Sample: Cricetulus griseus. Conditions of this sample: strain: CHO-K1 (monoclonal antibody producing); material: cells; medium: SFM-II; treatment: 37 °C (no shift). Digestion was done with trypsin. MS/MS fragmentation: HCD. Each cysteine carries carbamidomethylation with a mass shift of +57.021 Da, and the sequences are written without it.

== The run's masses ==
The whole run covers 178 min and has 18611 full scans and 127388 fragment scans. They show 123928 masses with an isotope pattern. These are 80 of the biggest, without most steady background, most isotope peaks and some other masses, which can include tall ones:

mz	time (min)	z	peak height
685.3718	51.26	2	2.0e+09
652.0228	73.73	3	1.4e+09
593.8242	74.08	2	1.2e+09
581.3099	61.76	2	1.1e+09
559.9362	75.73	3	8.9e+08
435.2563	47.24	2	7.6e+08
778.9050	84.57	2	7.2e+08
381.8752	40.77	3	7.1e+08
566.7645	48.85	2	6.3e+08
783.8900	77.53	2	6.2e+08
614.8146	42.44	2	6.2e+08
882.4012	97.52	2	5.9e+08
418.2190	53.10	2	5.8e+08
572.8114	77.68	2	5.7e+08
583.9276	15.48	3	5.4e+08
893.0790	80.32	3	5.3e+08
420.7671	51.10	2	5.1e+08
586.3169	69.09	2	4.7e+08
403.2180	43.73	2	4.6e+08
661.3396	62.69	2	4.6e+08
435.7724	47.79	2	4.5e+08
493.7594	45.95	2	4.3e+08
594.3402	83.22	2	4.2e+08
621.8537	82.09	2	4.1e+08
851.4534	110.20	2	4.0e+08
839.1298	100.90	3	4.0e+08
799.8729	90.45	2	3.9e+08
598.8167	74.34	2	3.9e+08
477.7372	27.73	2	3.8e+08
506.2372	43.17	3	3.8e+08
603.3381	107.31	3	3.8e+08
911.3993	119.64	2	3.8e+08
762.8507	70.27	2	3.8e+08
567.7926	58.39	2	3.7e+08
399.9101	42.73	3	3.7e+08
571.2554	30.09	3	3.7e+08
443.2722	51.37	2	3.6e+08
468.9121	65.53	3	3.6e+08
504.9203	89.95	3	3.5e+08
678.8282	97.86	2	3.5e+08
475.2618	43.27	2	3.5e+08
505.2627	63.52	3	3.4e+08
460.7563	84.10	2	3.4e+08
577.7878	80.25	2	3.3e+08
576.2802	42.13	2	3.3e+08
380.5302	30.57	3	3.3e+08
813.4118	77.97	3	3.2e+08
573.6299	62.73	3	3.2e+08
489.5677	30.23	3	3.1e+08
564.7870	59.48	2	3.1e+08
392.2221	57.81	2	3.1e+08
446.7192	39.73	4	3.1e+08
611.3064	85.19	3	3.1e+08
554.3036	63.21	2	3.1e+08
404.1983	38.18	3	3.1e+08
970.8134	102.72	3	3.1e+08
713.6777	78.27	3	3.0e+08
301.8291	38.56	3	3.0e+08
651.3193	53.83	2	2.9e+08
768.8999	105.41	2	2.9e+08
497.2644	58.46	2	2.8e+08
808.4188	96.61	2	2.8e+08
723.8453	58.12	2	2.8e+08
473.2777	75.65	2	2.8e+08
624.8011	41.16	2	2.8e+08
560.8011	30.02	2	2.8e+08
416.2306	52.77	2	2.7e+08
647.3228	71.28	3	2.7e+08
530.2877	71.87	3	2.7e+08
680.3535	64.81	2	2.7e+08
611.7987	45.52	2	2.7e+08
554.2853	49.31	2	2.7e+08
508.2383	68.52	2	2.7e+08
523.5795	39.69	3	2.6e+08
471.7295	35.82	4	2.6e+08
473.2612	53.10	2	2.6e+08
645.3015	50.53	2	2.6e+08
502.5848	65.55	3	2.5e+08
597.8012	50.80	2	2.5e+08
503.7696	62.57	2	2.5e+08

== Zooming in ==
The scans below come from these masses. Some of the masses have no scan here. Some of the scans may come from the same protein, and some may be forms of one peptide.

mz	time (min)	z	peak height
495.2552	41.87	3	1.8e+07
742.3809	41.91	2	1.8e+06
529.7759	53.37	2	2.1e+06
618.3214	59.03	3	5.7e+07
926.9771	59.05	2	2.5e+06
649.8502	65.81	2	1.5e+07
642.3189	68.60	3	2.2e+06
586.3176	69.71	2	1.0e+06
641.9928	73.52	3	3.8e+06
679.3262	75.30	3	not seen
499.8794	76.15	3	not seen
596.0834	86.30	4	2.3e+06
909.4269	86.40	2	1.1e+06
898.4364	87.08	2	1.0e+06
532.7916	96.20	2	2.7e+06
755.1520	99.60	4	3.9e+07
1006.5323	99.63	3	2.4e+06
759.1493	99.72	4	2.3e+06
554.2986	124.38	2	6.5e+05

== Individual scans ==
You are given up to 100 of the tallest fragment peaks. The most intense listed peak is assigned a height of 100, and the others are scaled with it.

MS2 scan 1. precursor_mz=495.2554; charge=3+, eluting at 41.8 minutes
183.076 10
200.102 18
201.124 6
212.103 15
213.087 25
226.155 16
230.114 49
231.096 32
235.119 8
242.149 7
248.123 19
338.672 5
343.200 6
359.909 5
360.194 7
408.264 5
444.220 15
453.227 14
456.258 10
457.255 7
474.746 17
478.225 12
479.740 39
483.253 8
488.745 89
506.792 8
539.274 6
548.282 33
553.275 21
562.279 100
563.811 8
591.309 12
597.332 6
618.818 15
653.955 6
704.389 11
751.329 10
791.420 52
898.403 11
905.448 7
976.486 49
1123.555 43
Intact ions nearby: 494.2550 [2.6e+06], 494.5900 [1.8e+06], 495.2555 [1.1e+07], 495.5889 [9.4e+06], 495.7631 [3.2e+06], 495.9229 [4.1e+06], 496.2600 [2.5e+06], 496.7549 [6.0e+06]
Peptide: PKPHSEAGTAFIQT
Probability correct: 0.90
Close rivals: nothing close
Source protein: Pyruvate kinase (Pkm, A0A9J7K853)
Peak labels: 226.155 b2, 230.114 y2-H2O, 231.096 y2-NH3, 235.119 int PH, 242.149 int IQ, 248.123 y2, 338.672 b6++, 343.200 y3-H2O, 444.220 b9-H2O++, 453.227 b9++, 479.740 b10-H2O++, 488.745 b10++, 553.275 b11-H2O++, 562.279 b11++, 618.818 b12++, 905.448 b9, 976.486 b10, 1123.555 b11

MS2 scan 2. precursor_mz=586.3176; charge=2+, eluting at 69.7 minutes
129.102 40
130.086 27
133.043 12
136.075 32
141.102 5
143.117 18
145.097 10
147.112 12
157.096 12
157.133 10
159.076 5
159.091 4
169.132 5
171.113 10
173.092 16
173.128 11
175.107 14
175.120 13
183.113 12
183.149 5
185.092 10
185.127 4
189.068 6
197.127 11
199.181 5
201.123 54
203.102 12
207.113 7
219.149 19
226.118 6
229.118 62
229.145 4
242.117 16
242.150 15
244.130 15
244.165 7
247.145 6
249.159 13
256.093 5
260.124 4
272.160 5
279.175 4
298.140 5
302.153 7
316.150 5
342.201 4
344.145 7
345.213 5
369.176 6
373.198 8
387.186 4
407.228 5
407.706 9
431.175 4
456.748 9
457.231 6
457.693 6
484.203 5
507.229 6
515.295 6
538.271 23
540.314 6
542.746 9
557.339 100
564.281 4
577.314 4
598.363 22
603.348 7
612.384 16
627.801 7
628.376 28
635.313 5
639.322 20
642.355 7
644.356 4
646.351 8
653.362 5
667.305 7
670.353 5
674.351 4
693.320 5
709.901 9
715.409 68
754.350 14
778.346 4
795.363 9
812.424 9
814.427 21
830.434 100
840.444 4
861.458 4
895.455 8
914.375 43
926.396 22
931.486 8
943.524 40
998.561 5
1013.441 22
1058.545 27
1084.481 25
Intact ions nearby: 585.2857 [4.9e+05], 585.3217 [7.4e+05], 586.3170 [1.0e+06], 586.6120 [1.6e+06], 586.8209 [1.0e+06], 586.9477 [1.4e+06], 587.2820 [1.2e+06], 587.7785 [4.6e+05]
Peptide: LDIDSAPITAR
Probability correct: 0.99
Close rivals: nothing close
Source protein: Pyruvate kinase (Pkm, A0A9J7K853)
Peak labels: 175.120 y1, 201.123 a2, 229.118 b2, 279.175 y5++, 298.140 int IDS-H2O, 316.150 int IDS, 342.201 b3, 344.145 int DID, 387.186 int IDSA, 431.175 int DIDS, 457.231 b4, 540.314 y5-NH3, 557.339 y5, 577.314 parent-H2O++, 628.376 y6, 715.409 y7, 812.424 y8-H2O, 830.434 y8, 943.524 y9, 1058.545 y10
Likely also present: TTGLMGLAVCDTPHER (3+), giving 203.102 b2, 260.124 b3, 538.271 y4, 639.322 y5, 674.351 b7, 754.350 y6, 914.375 y7, 1013.441 y8, 1084.481 y9

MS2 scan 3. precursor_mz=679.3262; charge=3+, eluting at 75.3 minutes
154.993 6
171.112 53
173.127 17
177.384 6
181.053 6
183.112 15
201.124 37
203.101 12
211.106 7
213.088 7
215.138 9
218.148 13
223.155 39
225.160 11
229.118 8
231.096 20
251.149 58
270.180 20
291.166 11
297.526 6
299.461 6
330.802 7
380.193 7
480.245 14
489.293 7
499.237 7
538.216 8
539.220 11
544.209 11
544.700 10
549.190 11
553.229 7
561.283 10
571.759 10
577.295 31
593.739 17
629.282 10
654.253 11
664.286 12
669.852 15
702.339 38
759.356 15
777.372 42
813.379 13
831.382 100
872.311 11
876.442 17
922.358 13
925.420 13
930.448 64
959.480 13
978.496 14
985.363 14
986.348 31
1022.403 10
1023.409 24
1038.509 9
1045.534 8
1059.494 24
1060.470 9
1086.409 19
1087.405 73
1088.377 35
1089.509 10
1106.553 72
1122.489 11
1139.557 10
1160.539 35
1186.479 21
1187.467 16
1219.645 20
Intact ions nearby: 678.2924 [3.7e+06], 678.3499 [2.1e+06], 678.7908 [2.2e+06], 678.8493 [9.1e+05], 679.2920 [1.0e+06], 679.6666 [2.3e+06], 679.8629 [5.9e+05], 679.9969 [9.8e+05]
Peptide: EKGADYLVTEVEN(-17.03)GGSLGSK
Probability correct: 0.35
Close rivals: nothing close
Source protein: Pyruvate kinase (Pkm, A0A9J7K853), if the peptide is right
Peak labels: 291.166 y3, 480.245 b9-H2O++, 664.286 b6, 702.339 y8, 777.372 b7, 813.379 y9-H2O, 831.382 y9, 876.442 b8, 930.448 y10, 959.480 b9-H2O, 1059.494 y11, 1089.509 b10-NH3, 1160.539 y12

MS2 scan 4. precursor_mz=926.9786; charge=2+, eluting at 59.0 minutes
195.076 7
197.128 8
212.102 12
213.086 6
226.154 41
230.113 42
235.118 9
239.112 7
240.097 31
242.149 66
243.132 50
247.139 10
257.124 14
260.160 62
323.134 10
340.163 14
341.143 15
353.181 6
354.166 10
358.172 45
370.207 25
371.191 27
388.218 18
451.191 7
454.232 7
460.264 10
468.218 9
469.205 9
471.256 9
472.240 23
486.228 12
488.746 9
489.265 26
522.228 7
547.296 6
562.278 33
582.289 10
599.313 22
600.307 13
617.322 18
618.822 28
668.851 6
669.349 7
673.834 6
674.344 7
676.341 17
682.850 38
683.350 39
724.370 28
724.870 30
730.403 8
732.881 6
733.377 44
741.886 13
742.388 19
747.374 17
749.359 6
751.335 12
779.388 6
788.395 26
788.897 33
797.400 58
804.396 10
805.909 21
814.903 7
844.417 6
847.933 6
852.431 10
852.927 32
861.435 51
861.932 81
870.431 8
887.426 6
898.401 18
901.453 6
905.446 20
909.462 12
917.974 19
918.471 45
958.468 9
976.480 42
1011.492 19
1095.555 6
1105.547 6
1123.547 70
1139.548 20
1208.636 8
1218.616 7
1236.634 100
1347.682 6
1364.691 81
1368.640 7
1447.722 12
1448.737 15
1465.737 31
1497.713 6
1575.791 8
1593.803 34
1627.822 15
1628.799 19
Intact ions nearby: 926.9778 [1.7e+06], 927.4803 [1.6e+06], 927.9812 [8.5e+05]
Against scan 1, the neutral mass is about 369.20 Da heavier. The peaks in common include scan 1's b2, b9, b10, b10++, b11, b11++ and b12++. Moved by the same mass: scan 1's y2 to 617.322 (y5 here).
Peptide: PKPHSEAGTAFIQTQQL
Probability correct: 0.99
Close rivals: nothing close
Source protein: Pyruvate kinase (Pkm, A0A9J7K853)
Peak labels: 212.102 int QT-H2O, 226.154 b2, 230.113 int QT, 235.118 int PH, 242.149 y2-H2O, 243.132 y2-NH3, 257.124 int QQ, 260.160 y2, 340.163 int QTQ-H2O, 358.172 int QTQ, 370.207 y3-H2O, 371.191 y3-NH3, 388.218 y3, 451.191 int PHSE, 460.264 b4, 471.256 y4-H2O, 472.240 y4-NH3, 486.228 int QTQQ, 488.746 b10++, 489.265 y4, 522.228 int PHSEA, 547.296 b5, 562.278 b11++, 599.313 y5-H2O, 617.322 y5, 618.822 b12++, 674.344 b13-NH3++, 676.341 b6, 682.850 b13++, 683.350 b13++ iso1, 724.370 b14-H2O++, 724.870 b14-H2O++ iso1, 730.403 y6, 733.377 b14++, 747.374 b7, 788.395 b15-H2O++, 788.897 b15-NH3++, 797.400 b15++, 804.396 b8, 852.431 b16-H2O++, 852.927 b16-NH3++, 861.435 b16++, 861.932 b16++ iso1, 887.426 b9-H2O, 905.446 b9, 917.974 parent-H2O++, 918.471 parent-NH3++, 958.468 b10-H2O, 976.480 b10, 1095.555 a11, 1105.547 b11-H2O, 1123.547 b11, 1208.636 a12, 1218.616 b12-H2O, 1236.634 b12, 1364.691 b13, 1447.722 b14-H2O, 1448.737 b14-H2O iso1, 1465.737 b14, 1575.791 b15-H2O, 1593.803 b15

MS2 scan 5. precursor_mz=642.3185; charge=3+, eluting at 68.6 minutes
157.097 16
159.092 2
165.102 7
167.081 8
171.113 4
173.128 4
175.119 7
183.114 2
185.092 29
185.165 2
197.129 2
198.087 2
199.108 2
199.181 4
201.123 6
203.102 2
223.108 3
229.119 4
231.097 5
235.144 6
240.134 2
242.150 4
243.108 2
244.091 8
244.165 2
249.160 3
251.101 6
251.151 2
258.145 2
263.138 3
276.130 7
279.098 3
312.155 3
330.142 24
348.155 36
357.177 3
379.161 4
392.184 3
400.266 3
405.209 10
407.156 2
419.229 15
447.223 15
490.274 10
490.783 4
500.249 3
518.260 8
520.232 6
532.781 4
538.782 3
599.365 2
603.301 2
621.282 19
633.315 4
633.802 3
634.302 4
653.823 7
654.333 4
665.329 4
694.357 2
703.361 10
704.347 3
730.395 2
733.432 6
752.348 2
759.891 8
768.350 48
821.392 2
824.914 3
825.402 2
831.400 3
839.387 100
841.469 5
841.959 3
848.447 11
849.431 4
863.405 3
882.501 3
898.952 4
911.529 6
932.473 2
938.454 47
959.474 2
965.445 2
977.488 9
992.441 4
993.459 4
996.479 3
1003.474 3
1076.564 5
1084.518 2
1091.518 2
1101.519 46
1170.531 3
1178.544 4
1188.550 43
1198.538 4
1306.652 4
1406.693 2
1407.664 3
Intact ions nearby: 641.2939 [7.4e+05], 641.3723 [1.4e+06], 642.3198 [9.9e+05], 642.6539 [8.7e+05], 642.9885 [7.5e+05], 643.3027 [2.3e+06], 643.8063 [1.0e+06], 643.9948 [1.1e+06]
Peptide: GADYLVTEVEN(+0.98)GGSLGSKK
Probability correct: 0.90
Close rivals: nothing close
Source protein: Pyruvate kinase (Pkm, A0A9J7K853)
Peak labels: 244.091 b3, 379.161 a4, 407.156 b4, 520.232 b5, 538.782 y11++, 603.301 y12++, 653.823 y13++, 694.357 y14-H2O++, 703.361 y14++, 733.432 y8, 759.891 y15++, 831.400 b8-H2O, 848.447 y9, 898.952 y17++, 959.474 y10-H2O, 977.488 y10, 1076.564 y11, 1306.652 y13

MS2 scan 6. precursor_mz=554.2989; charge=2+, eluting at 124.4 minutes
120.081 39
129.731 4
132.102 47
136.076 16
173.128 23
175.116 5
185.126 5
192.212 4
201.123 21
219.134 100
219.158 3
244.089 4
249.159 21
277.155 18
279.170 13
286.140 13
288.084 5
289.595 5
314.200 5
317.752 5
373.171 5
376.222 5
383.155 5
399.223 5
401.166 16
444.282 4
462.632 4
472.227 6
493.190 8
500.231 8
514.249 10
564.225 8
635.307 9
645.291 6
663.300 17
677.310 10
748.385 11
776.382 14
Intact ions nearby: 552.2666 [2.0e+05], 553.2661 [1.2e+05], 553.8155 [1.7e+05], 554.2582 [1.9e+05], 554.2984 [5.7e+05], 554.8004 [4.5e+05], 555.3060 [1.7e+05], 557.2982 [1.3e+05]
Peptide: IYVDDGLISL
Probability correct: 0.99
Close rivals: nothing close
Source protein: Pyruvate kinase (Pkm, A0A9J7K853)
Peak labels: 132.102 y1, 136.076 imm(Y), 201.123 y2-H2O, 219.134 y2, 249.159 a2, 277.155 b2, 286.140 int DGL, 288.084 int DDG, 376.222 b3, 399.223 int DGLI, 401.166 int DDGL, 493.190 int YVDD, 635.307 a6, 645.291 b6-H2O, 663.300 b6, 748.385 a7, 776.382 b7

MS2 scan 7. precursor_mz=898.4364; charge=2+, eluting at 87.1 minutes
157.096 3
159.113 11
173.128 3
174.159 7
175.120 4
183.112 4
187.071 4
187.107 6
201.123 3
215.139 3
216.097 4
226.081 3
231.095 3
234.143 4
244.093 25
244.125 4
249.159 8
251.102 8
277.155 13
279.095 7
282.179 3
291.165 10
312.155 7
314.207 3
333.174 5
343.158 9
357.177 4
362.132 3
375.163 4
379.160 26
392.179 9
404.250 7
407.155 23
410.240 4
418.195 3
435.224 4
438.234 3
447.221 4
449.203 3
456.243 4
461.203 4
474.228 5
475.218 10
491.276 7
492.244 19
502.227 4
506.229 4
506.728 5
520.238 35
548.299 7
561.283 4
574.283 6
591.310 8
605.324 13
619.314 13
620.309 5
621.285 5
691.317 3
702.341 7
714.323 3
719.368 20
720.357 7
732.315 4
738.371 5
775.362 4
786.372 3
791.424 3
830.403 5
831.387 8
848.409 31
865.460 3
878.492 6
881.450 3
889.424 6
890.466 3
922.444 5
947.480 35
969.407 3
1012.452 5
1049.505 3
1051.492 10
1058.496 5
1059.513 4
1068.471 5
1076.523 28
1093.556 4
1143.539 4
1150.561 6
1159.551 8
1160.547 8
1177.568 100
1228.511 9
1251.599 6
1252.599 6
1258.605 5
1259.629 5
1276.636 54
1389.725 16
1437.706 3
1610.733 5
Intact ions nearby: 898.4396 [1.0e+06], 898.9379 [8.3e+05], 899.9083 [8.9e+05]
Compared with scan 5, the neutral mass is about 129.08 Da lighter. The peaks in common include that scan's b3, b4 and b5. Shifted by that mass: scan 5's y9 to 719.368 (y8 here), y10 to 848.409 (y9 here), y11 to 947.480 (y10 here), y13 to 1177.568 (y12 here).
Peptide: GADYLVTEVENGGSLGSK
Probability correct: 0.99
Close rivals: nothing close
Source protein: Pyruvate kinase (Pkm, A0A9J7K853)
Peak labels: 173.128 int VT-CO, 183.112 int VT-H2O, 187.071 int AD, 201.123 int VT, 216.097 a3, 226.081 b3-H2O, 231.095 int TE, 234.143 y2, 244.093 b3, 249.159 int YL-CO, 251.102 int DY-CO, 277.155 int YL, 279.095 int DY, 291.165 y3, 314.207 int LVT, 343.158 int VEN, 379.160 a4, 392.179 int DYL, 404.250 y4, 407.155 b4, 491.276 y5, 492.244 a5, 502.227 b5-H2O, 520.238 b5, 548.299 y6, 591.310 a6, 605.324 y7, 619.314 b6, 702.341 b7-H2O, 719.368 y8, 720.357 b7, 830.403 y9-H2O, 831.387 b8-H2O, 848.409 y9, 889.424 parent-H2O++, 947.480 y10, 1058.496 y11-H2O, 1059.513 b10-H2O, 1076.523 y11, 1159.551 y12-H2O, 1160.547 y12-NH3, 1177.568 y12, 1276.636 y13, 1389.725 y14

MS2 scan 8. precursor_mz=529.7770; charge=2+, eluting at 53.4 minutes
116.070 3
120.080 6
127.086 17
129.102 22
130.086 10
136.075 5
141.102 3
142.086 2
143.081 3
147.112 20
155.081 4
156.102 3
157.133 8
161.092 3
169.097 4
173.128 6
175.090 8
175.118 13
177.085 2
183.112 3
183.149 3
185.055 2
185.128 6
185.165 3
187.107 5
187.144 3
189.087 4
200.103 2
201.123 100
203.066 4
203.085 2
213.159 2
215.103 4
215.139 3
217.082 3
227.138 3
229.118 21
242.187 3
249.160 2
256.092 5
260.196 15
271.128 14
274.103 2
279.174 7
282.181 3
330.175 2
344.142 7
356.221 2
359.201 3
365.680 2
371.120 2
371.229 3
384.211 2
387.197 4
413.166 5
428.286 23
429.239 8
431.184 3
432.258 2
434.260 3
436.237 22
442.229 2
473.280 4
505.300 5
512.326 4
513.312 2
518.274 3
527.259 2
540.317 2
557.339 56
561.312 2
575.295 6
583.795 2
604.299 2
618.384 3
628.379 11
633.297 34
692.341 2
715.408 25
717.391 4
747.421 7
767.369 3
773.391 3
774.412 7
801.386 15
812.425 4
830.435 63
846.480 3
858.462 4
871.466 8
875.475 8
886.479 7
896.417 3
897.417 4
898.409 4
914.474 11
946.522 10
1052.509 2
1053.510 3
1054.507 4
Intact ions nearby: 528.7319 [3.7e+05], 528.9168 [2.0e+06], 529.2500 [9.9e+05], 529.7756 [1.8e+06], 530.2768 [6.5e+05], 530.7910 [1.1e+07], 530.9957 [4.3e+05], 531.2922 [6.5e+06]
Compared with scan 2, this peptide measures about 113.08 Da lighter. The peaks in common include scan 2's y1, y5, y5++, y6, y7 and y8. Moved by the same mass: scan 2's b3 to 229.118 (b2 here), b4 to 344.142 (b3 here).
Peptide: DIDSAPITAR
Probability correct: 0.99
Close rivals: nothing close
Source protein: Pyruvate kinase (Pkm, A0A9J7K853)
Peak labels: 175.118 y1, 201.123 a2, 229.118 b2, 256.092 int DSA-H2O, 274.103 int DSA, 279.174 y5++, 282.181 int API, 330.175 y3-NH3, 344.142 b3, 413.166 b4-H2O, 540.317 y5-NH3, 557.339 y5, 628.379 y6, 715.408 y7, 812.425 y8-H2O, 830.435 y8

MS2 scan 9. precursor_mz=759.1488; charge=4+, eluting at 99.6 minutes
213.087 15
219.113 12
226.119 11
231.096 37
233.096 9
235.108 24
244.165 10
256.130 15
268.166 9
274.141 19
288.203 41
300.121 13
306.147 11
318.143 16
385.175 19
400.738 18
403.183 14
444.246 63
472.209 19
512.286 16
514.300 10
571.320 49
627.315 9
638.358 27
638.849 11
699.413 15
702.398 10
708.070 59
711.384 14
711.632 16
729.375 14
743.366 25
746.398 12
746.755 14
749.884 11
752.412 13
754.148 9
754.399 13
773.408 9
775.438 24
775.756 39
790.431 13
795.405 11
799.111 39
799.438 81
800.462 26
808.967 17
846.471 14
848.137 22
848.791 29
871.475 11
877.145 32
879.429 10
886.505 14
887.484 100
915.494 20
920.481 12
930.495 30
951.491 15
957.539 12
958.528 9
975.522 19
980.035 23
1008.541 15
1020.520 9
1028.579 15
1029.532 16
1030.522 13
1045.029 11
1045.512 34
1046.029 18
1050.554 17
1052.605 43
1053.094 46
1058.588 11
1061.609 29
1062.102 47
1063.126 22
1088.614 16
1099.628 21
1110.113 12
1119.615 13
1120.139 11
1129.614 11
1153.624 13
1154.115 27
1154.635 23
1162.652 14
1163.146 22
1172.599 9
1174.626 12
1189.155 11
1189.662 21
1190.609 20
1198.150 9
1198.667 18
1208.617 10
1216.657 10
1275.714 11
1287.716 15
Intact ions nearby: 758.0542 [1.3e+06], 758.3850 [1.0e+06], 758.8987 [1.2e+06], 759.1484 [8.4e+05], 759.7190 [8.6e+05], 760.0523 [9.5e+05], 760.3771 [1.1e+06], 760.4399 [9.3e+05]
Peptide: TATESFASDPILYRP(+15.99)VAVALDTKGPEIR
Probability correct: 0.55
Close rivals: TATESFASDP(+15.99)ILYRPVAVALDTKGPEIR (confidence 0.10)
Positional isomers that this scan does not fully resolve.
Source protein: Pyruvate kinase (Pkm, A0A9J7K853), if the peptide is right
Peak labels, assuming the first: 256.130 b3-H2O, 274.141 b3, 288.203 y2, 385.175 b4-H2O, 400.738 y7++, 403.183 b4, 472.209 b5-H2O, 514.300 y4, 571.320 y5, 699.413 y6, 800.462 y7, 848.791 y23+++, 915.494 y8, 957.539 y17++, 1028.579 y9, 1099.628 y10, 1120.139 y20++, 1154.635 y21-H2O++, 1198.667 y11

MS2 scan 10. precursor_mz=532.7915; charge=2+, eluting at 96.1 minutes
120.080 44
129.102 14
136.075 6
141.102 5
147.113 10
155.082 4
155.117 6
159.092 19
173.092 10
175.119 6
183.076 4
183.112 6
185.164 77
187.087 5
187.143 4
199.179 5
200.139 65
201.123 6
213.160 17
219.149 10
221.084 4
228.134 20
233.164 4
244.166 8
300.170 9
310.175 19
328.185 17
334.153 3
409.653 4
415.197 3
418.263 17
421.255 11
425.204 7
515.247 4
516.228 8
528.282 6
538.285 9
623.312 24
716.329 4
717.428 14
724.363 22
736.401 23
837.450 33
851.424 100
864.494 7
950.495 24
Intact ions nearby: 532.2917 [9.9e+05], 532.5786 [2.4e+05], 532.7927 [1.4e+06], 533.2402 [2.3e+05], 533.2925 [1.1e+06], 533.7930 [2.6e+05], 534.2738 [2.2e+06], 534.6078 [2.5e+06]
Peptide: NILWLDYK
Probability correct: 0.99
Close rivals: nothing close
Source protein: Pyruvate kinase (Pkm, A0A9J7K853)
Peak labels: 129.102 y1-H2O, 136.075 imm(Y), 147.113 y1, 159.092 imm(W), 200.139 a2, 228.134 b2, 310.175 y2, 415.197 int WLD, 425.204 y3, 528.282 int LWLD, 538.285 y4, 724.363 y5, 837.450 y6

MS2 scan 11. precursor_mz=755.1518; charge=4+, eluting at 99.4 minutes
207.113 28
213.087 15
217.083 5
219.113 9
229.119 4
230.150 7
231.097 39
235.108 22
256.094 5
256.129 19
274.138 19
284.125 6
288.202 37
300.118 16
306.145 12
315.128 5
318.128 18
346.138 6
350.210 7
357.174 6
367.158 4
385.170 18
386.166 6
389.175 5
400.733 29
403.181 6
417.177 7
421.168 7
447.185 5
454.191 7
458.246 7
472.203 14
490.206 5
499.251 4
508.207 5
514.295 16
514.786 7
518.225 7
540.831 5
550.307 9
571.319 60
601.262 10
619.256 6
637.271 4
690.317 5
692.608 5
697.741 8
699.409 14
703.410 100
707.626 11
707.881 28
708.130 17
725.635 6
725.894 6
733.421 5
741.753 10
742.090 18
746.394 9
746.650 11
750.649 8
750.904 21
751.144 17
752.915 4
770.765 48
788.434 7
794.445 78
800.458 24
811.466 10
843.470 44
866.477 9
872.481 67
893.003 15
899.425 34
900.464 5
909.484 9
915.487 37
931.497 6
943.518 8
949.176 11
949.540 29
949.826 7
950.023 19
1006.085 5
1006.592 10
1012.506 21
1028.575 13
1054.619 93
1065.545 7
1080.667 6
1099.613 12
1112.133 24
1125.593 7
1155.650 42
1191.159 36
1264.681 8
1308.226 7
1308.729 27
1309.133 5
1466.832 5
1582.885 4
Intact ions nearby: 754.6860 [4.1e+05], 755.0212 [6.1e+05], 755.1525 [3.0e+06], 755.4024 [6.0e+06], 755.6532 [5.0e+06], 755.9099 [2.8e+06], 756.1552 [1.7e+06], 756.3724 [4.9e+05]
Peptide: TATESFASDPILYRPVAVALDTKGPEIR
Probability correct: 0.99
Close rivals: nothing close
Source protein: Pyruvate kinase (Pkm, A0A9J7K853)
Peak labels: 207.113 int SF-CO, 213.087 int DP, 217.083 int ES, 219.113 int FA, 229.119 int LD, 230.150 int TK, 231.097 int TE, 235.108 int SF, 256.129 b3-H2O, 274.138 b3, 284.125 int GPE, 288.202 y2, 300.118 int SDP, 306.145 int SFA, 318.128 int TES, 350.210 y6++, 385.170 b4-H2O, 400.733 y7++, 403.181 b4, 421.168 int FASD, 458.246 y8++, 472.203 b5-H2O, 490.206 b5, 514.295 y4, 514.786 y9++, 550.307 y10++, 571.319 y5, 637.271 b6, 690.317 b7-H2O, 699.409 y6, 703.410 y19+++, 733.421 y14++, 741.753 y20+++, 742.090 y20+++ iso1, 750.649 parent-H2O++++, 750.904 parent-NH3++++, 770.765 y21+++, 794.445 y22+++, 800.458 y7, 811.466 y15++, 843.470 y23+++, 872.481 y24+++, 893.003 y16++, 915.487 y8, 949.176 y26+++, 949.540 y17++, 1006.085 y18++, 1006.592 y18++ iso1, 1028.575 y9, 1054.619 y19++, 1099.613 y10, 1112.133 y20++, 1155.650 y21++, 1191.159 y22++, 1264.681 y23++, 1308.226 y24++

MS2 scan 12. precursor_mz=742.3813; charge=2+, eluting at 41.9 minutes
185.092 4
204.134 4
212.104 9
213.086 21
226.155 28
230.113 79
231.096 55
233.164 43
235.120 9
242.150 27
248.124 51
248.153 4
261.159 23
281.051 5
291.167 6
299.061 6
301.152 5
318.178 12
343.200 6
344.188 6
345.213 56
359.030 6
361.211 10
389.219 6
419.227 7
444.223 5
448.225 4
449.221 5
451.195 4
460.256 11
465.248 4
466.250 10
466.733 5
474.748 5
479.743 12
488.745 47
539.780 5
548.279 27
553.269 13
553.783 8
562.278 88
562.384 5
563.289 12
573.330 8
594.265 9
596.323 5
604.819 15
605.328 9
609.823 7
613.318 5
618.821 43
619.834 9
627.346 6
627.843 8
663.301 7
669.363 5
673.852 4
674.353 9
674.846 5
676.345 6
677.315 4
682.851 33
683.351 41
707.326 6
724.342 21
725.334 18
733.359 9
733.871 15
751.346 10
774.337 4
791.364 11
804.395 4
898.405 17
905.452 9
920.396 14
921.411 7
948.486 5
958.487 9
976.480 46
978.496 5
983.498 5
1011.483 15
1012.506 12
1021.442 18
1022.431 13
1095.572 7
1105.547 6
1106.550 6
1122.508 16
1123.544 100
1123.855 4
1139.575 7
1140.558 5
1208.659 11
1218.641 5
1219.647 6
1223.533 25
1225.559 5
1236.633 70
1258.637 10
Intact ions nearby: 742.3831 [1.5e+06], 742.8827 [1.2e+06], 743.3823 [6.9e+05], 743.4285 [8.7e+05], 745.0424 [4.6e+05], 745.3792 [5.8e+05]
Same neutral mass as scan 1, in a different charge state and at about the same time. Shared peaks include scan 1's b2, b9, b10, b10++, b11, b11++, b12++ and y2.
Peptide: PKPHSEAGTAFIQT
Probability correct: 0.99
Close rivals: nothing close
Source protein: Pyruvate kinase (Pkm, A0A9J7K853)
Peak labels: 226.155 b2, 230.113 y2-H2O, 231.096 y2-NH3, 233.164 int FI-CO, 235.120 int PH, 242.150 int IQ, 248.124 y2, 261.159 int FI, 301.152 int AGTA, 343.200 y3-H2O, 361.211 y3, 389.219 int FIQ, 444.223 b9-H2O++, 451.195 int PHSE, 460.256 int AFIQ, 479.743 b10-H2O++, 488.745 b10++, 553.269 b11-H2O++, 562.278 b11++, 609.823 b12-H2O++, 618.821 b12++, 673.852 b13-H2O++, 676.345 b6, 682.851 b13++, 683.351 b13++ iso1, 733.871 parent-NH3++, 804.395 b8, 905.452 b9, 948.486 a10, 976.480 b10, 1105.547 b11-H2O, 1106.550 b11-H2O iso1, 1123.544 b11, 1236.633 b12

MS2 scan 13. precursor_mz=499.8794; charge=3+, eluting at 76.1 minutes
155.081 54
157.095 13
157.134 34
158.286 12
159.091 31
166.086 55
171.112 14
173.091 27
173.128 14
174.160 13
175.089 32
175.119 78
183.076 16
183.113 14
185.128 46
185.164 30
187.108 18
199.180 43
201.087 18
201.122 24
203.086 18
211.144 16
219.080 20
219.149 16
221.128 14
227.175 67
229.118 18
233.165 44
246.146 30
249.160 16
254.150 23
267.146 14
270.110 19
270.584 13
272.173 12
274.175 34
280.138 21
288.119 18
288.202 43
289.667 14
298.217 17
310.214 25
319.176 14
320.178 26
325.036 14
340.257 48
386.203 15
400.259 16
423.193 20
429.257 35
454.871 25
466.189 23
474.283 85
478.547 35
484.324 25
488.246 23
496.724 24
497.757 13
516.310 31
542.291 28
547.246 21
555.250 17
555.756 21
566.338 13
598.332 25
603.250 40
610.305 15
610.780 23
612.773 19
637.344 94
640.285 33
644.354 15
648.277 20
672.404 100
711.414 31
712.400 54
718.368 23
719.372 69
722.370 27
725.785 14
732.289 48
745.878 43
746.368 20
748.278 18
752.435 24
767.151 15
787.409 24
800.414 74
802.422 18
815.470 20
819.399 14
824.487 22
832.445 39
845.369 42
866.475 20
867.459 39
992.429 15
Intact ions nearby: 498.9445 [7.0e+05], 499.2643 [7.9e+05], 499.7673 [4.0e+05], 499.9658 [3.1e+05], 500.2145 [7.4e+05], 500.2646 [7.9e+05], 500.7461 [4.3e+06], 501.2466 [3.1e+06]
Peptide: AM(+15.99)ADTFLEHMCR
Probability correct: 0.90
Close rivals: nothing close
Source protein: Pyruvate kinase (Pkm, A0A9J7K853)
Peak labels: 155.081 b2-CH4SO, 175.119 y1, 219.080 b2, 423.193 y6++, 466.189 y3, 478.547 parent-CH4SO+++, 496.724 y7++, 547.246 y8++, 603.250 y4, 640.285 y10++, 732.289 y5, 845.369 y6, 992.429 y7

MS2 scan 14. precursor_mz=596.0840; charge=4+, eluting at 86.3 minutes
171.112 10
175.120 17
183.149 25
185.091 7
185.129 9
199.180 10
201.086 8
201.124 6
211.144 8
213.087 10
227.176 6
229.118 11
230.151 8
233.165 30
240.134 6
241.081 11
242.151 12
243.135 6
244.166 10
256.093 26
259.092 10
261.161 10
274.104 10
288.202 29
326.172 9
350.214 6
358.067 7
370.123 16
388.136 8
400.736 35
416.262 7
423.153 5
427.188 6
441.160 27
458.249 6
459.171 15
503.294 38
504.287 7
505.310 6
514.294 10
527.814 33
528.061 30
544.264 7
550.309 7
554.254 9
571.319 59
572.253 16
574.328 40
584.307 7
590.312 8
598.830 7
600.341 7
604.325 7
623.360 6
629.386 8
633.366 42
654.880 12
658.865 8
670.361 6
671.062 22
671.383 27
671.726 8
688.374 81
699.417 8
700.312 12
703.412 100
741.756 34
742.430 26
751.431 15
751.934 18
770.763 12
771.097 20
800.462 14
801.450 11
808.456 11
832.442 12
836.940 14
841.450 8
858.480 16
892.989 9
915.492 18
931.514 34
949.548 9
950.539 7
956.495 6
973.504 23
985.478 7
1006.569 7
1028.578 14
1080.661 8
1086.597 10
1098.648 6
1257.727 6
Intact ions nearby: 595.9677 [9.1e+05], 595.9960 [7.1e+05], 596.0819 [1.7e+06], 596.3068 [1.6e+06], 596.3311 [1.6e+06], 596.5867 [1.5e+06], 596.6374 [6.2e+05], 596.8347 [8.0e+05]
Relative to scan 11, the neutral mass is about 636.27 Da lighter. Shared peaks include that scan's y8, y8++, y9, y10++, y17++, y19+++, y20+++ and y21+++.
Peptide: ASDPILYRPVAVALDTKGPEIR
Probability correct: 0.99
Close rivals: nothing close
Source protein: Pyruvate kinase (Pkm, A0A9J7K853)
Peak labels: 175.120 y1, 242.151 int AVA, 256.093 b3-H2O, 274.104 b3, 288.202 y2, 326.172 int DPI, 350.214 y6++, 400.736 y7++, 458.249 y8++, 514.294 y4, 527.814 y19++++, 528.061 y19++++ iso1, 550.309 y10++, 571.319 y5, 633.366 y17+++, 671.062 y18+++, 699.417 y6, 703.412 y19+++, 741.756 y20+++, 770.763 y21+++, 771.097 y21+++ iso1, 800.462 y7, 915.492 y8, 949.548 y17++, 1028.578 y9

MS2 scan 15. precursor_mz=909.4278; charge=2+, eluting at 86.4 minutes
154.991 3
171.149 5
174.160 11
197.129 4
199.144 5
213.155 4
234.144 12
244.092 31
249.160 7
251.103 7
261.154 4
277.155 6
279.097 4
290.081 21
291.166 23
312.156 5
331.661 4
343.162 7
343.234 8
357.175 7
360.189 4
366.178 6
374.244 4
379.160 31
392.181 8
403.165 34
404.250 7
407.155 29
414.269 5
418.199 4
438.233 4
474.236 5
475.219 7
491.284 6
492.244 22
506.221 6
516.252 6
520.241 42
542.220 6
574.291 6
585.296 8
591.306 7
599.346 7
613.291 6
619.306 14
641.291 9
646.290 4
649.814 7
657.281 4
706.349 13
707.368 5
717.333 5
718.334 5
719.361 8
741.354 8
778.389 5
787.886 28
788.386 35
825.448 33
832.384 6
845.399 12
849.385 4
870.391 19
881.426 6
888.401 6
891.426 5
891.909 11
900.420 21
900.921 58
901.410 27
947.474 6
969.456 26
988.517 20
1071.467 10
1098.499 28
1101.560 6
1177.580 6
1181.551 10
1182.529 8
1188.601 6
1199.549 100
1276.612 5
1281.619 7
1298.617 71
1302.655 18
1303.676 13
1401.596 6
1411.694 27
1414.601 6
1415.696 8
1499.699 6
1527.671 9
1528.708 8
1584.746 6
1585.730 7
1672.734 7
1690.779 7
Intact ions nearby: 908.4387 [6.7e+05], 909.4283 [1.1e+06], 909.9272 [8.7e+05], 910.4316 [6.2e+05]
Against scan 7, this peptide measures about 21.98 Da heavier. Shared peaks include scan 7's b4, b5, b6, y2, y3, y4, y5 and y8. Moved by the same mass: scan 7's y9 to 870.391, y10 to 969.456, y11 to 1098.499, y12 to 1199.549, y13 to 1298.617.
Peptide: GADYLVTEVENGGSLGSK + a sodium ion in place of a proton (+21.982 Da) (site open)
Probability correct: 0.90
Close rivals: nothing close
Source protein: Pyruvate kinase (Pkm, A0A9J7K853)
Peak labels: 234.144 y2, 244.092 b3, 249.160 int YL-CO, 251.103 int DY-CO, 277.155 int YL, 279.097 int DY, 291.166 y3, 379.160 a4, 392.181 int DYL, 404.250 y4, 407.155 b4, 491.284 y5, 492.244 a5, 520.241 b5, 619.306 b6, 641.291 y13-NH3++, 649.814 y13++, 706.349 y14++, 719.361 y8, 787.886 y15++, 788.386 y15++ iso1, 845.399 y16++, 849.385 b8, 870.391 y9, 900.420 parent-H2O++, 900.921 parent-NH3++, 969.456 y10, 1098.499 y11, 1181.551 y12-H2O, 1182.529 y12-NH3, 1199.549 y12, 1298.617 y13, 1411.694 y14, 1414.601 b14, 1499.699 a15, 1527.671 b15

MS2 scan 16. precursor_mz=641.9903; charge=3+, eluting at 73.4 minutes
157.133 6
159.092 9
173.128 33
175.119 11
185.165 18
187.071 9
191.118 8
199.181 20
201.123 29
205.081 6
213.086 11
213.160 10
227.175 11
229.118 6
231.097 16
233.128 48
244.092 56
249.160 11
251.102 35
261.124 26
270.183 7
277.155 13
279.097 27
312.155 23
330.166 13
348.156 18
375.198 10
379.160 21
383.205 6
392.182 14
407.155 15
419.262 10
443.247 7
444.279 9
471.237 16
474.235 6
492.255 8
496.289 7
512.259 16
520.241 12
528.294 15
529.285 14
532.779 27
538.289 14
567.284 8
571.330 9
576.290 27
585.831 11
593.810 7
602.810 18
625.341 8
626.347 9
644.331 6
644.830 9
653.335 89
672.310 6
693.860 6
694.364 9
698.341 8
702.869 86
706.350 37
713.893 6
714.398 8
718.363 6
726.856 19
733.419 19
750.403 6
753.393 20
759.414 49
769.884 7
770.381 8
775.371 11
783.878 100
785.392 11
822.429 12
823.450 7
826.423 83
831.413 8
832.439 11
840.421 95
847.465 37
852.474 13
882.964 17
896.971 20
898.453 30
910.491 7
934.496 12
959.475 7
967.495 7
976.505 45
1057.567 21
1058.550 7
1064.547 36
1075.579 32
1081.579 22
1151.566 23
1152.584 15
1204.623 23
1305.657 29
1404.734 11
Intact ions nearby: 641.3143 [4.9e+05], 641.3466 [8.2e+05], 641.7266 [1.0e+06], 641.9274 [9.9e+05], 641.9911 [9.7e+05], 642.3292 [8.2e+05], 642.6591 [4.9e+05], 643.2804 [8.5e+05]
Against scan 5, the neutral mass is about 0.98 Da lighter. Recurring here: that scan's b3, b4, b5 and y8. Shifted by that mass, divided by the ion's charge: scan 5's y9 to 847.465, y10 to 976.505, y11 to 1075.579, y11++ to 538.289, y12++ to 602.810.
Peptide: GADYLVTEVENGGSLGSKK
Probability correct: 0.99
Close rivals: nothing close
Source protein: Pyruvate kinase (Pkm, A0A9J7K853)
Peak labels: 244.092 b3, 312.155 int VTE-H2O, 330.166 int VTE, 379.160 a4, 392.182 int DYL, 407.155 b4, 419.262 y4, 443.247 int LVTE, 520.241 b5, 529.285 y11-H2O++, 538.289 y11++, 593.810 y12-H2O++, 602.810 y12++, 644.331 y13-H2O++, 644.830 y13-NH3++, 653.335 y13++, 693.860 y14-H2O++, 694.364 y14-NH3++, 702.869 y14++, 733.419 y8, 750.403 y15-H2O++, 759.414 y15++, 832.439 y16-NH3++, 847.465 y9, 898.453 y17++, 959.475 y10-NH3, 976.505 y10, 1057.567 y11-H2O, 1058.550 y11-NH3, 1075.579 y11, 1204.623 y12, 1305.657 y13, 1404.734 y14

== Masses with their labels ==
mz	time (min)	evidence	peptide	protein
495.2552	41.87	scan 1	PKPHSEAGTAFIQT	Pkm
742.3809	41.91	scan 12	PKPHSEAGTAFIQT	Pkm
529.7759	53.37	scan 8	DIDSAPITAR	Pkm
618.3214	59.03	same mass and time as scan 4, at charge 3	PKPHSEAGTAFIQTQQL	Pkm
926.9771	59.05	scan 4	PKPHSEAGTAFIQTQQL	Pkm
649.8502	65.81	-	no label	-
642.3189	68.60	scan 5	GADYLVTEVEN(+0.98)GGSLGSKK	Pkm
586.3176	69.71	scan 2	LDIDSAPITAR	Pkm
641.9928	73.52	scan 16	GADYLVTEVENGGSLGSKK	Pkm
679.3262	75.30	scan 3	EKGADYLVTEVEN(-17.03)GGSLGSK (only a guess)	Pkm, if the peptide is right
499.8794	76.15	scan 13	AM(+15.99)ADTFLEHMCR	Pkm
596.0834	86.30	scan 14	ASDPILYRPVAVALDTKGPEIR	Pkm
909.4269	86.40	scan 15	GADYLVTEVENGGSLGSK plus a sodium ion in place of a proton (+21.982 Da), site not determined	Pkm
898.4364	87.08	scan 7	GADYLVTEVENGGSLGSK	Pkm
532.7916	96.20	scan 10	NILWLDYK	Pkm
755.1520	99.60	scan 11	TATESFASDPILYRPVAVALDTKGPEIR	Pkm
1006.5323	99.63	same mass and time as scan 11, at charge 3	TATESFASDPILYRPVAVALDTKGPEIR	Pkm
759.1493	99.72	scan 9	TATESFASDPILYRP(+15.99)VAVALDTKGPEIR (uncertain)	Pkm, if the peptide is right
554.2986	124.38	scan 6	IYVDDGLISL	Pkm

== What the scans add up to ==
- Scans 1, 2, 4, 5, 6, 7, 8, 10, 11, 12, 13, 14, 15 and 16: 11 peptides of Pyruvate kinase (Pkm, A0A9J7K853). These scans cover residues 62-78, 81-103, 153-180, 215-222, 234-243 and 249-267 of its 591 residues. Scans 3 and 9 may belong here too.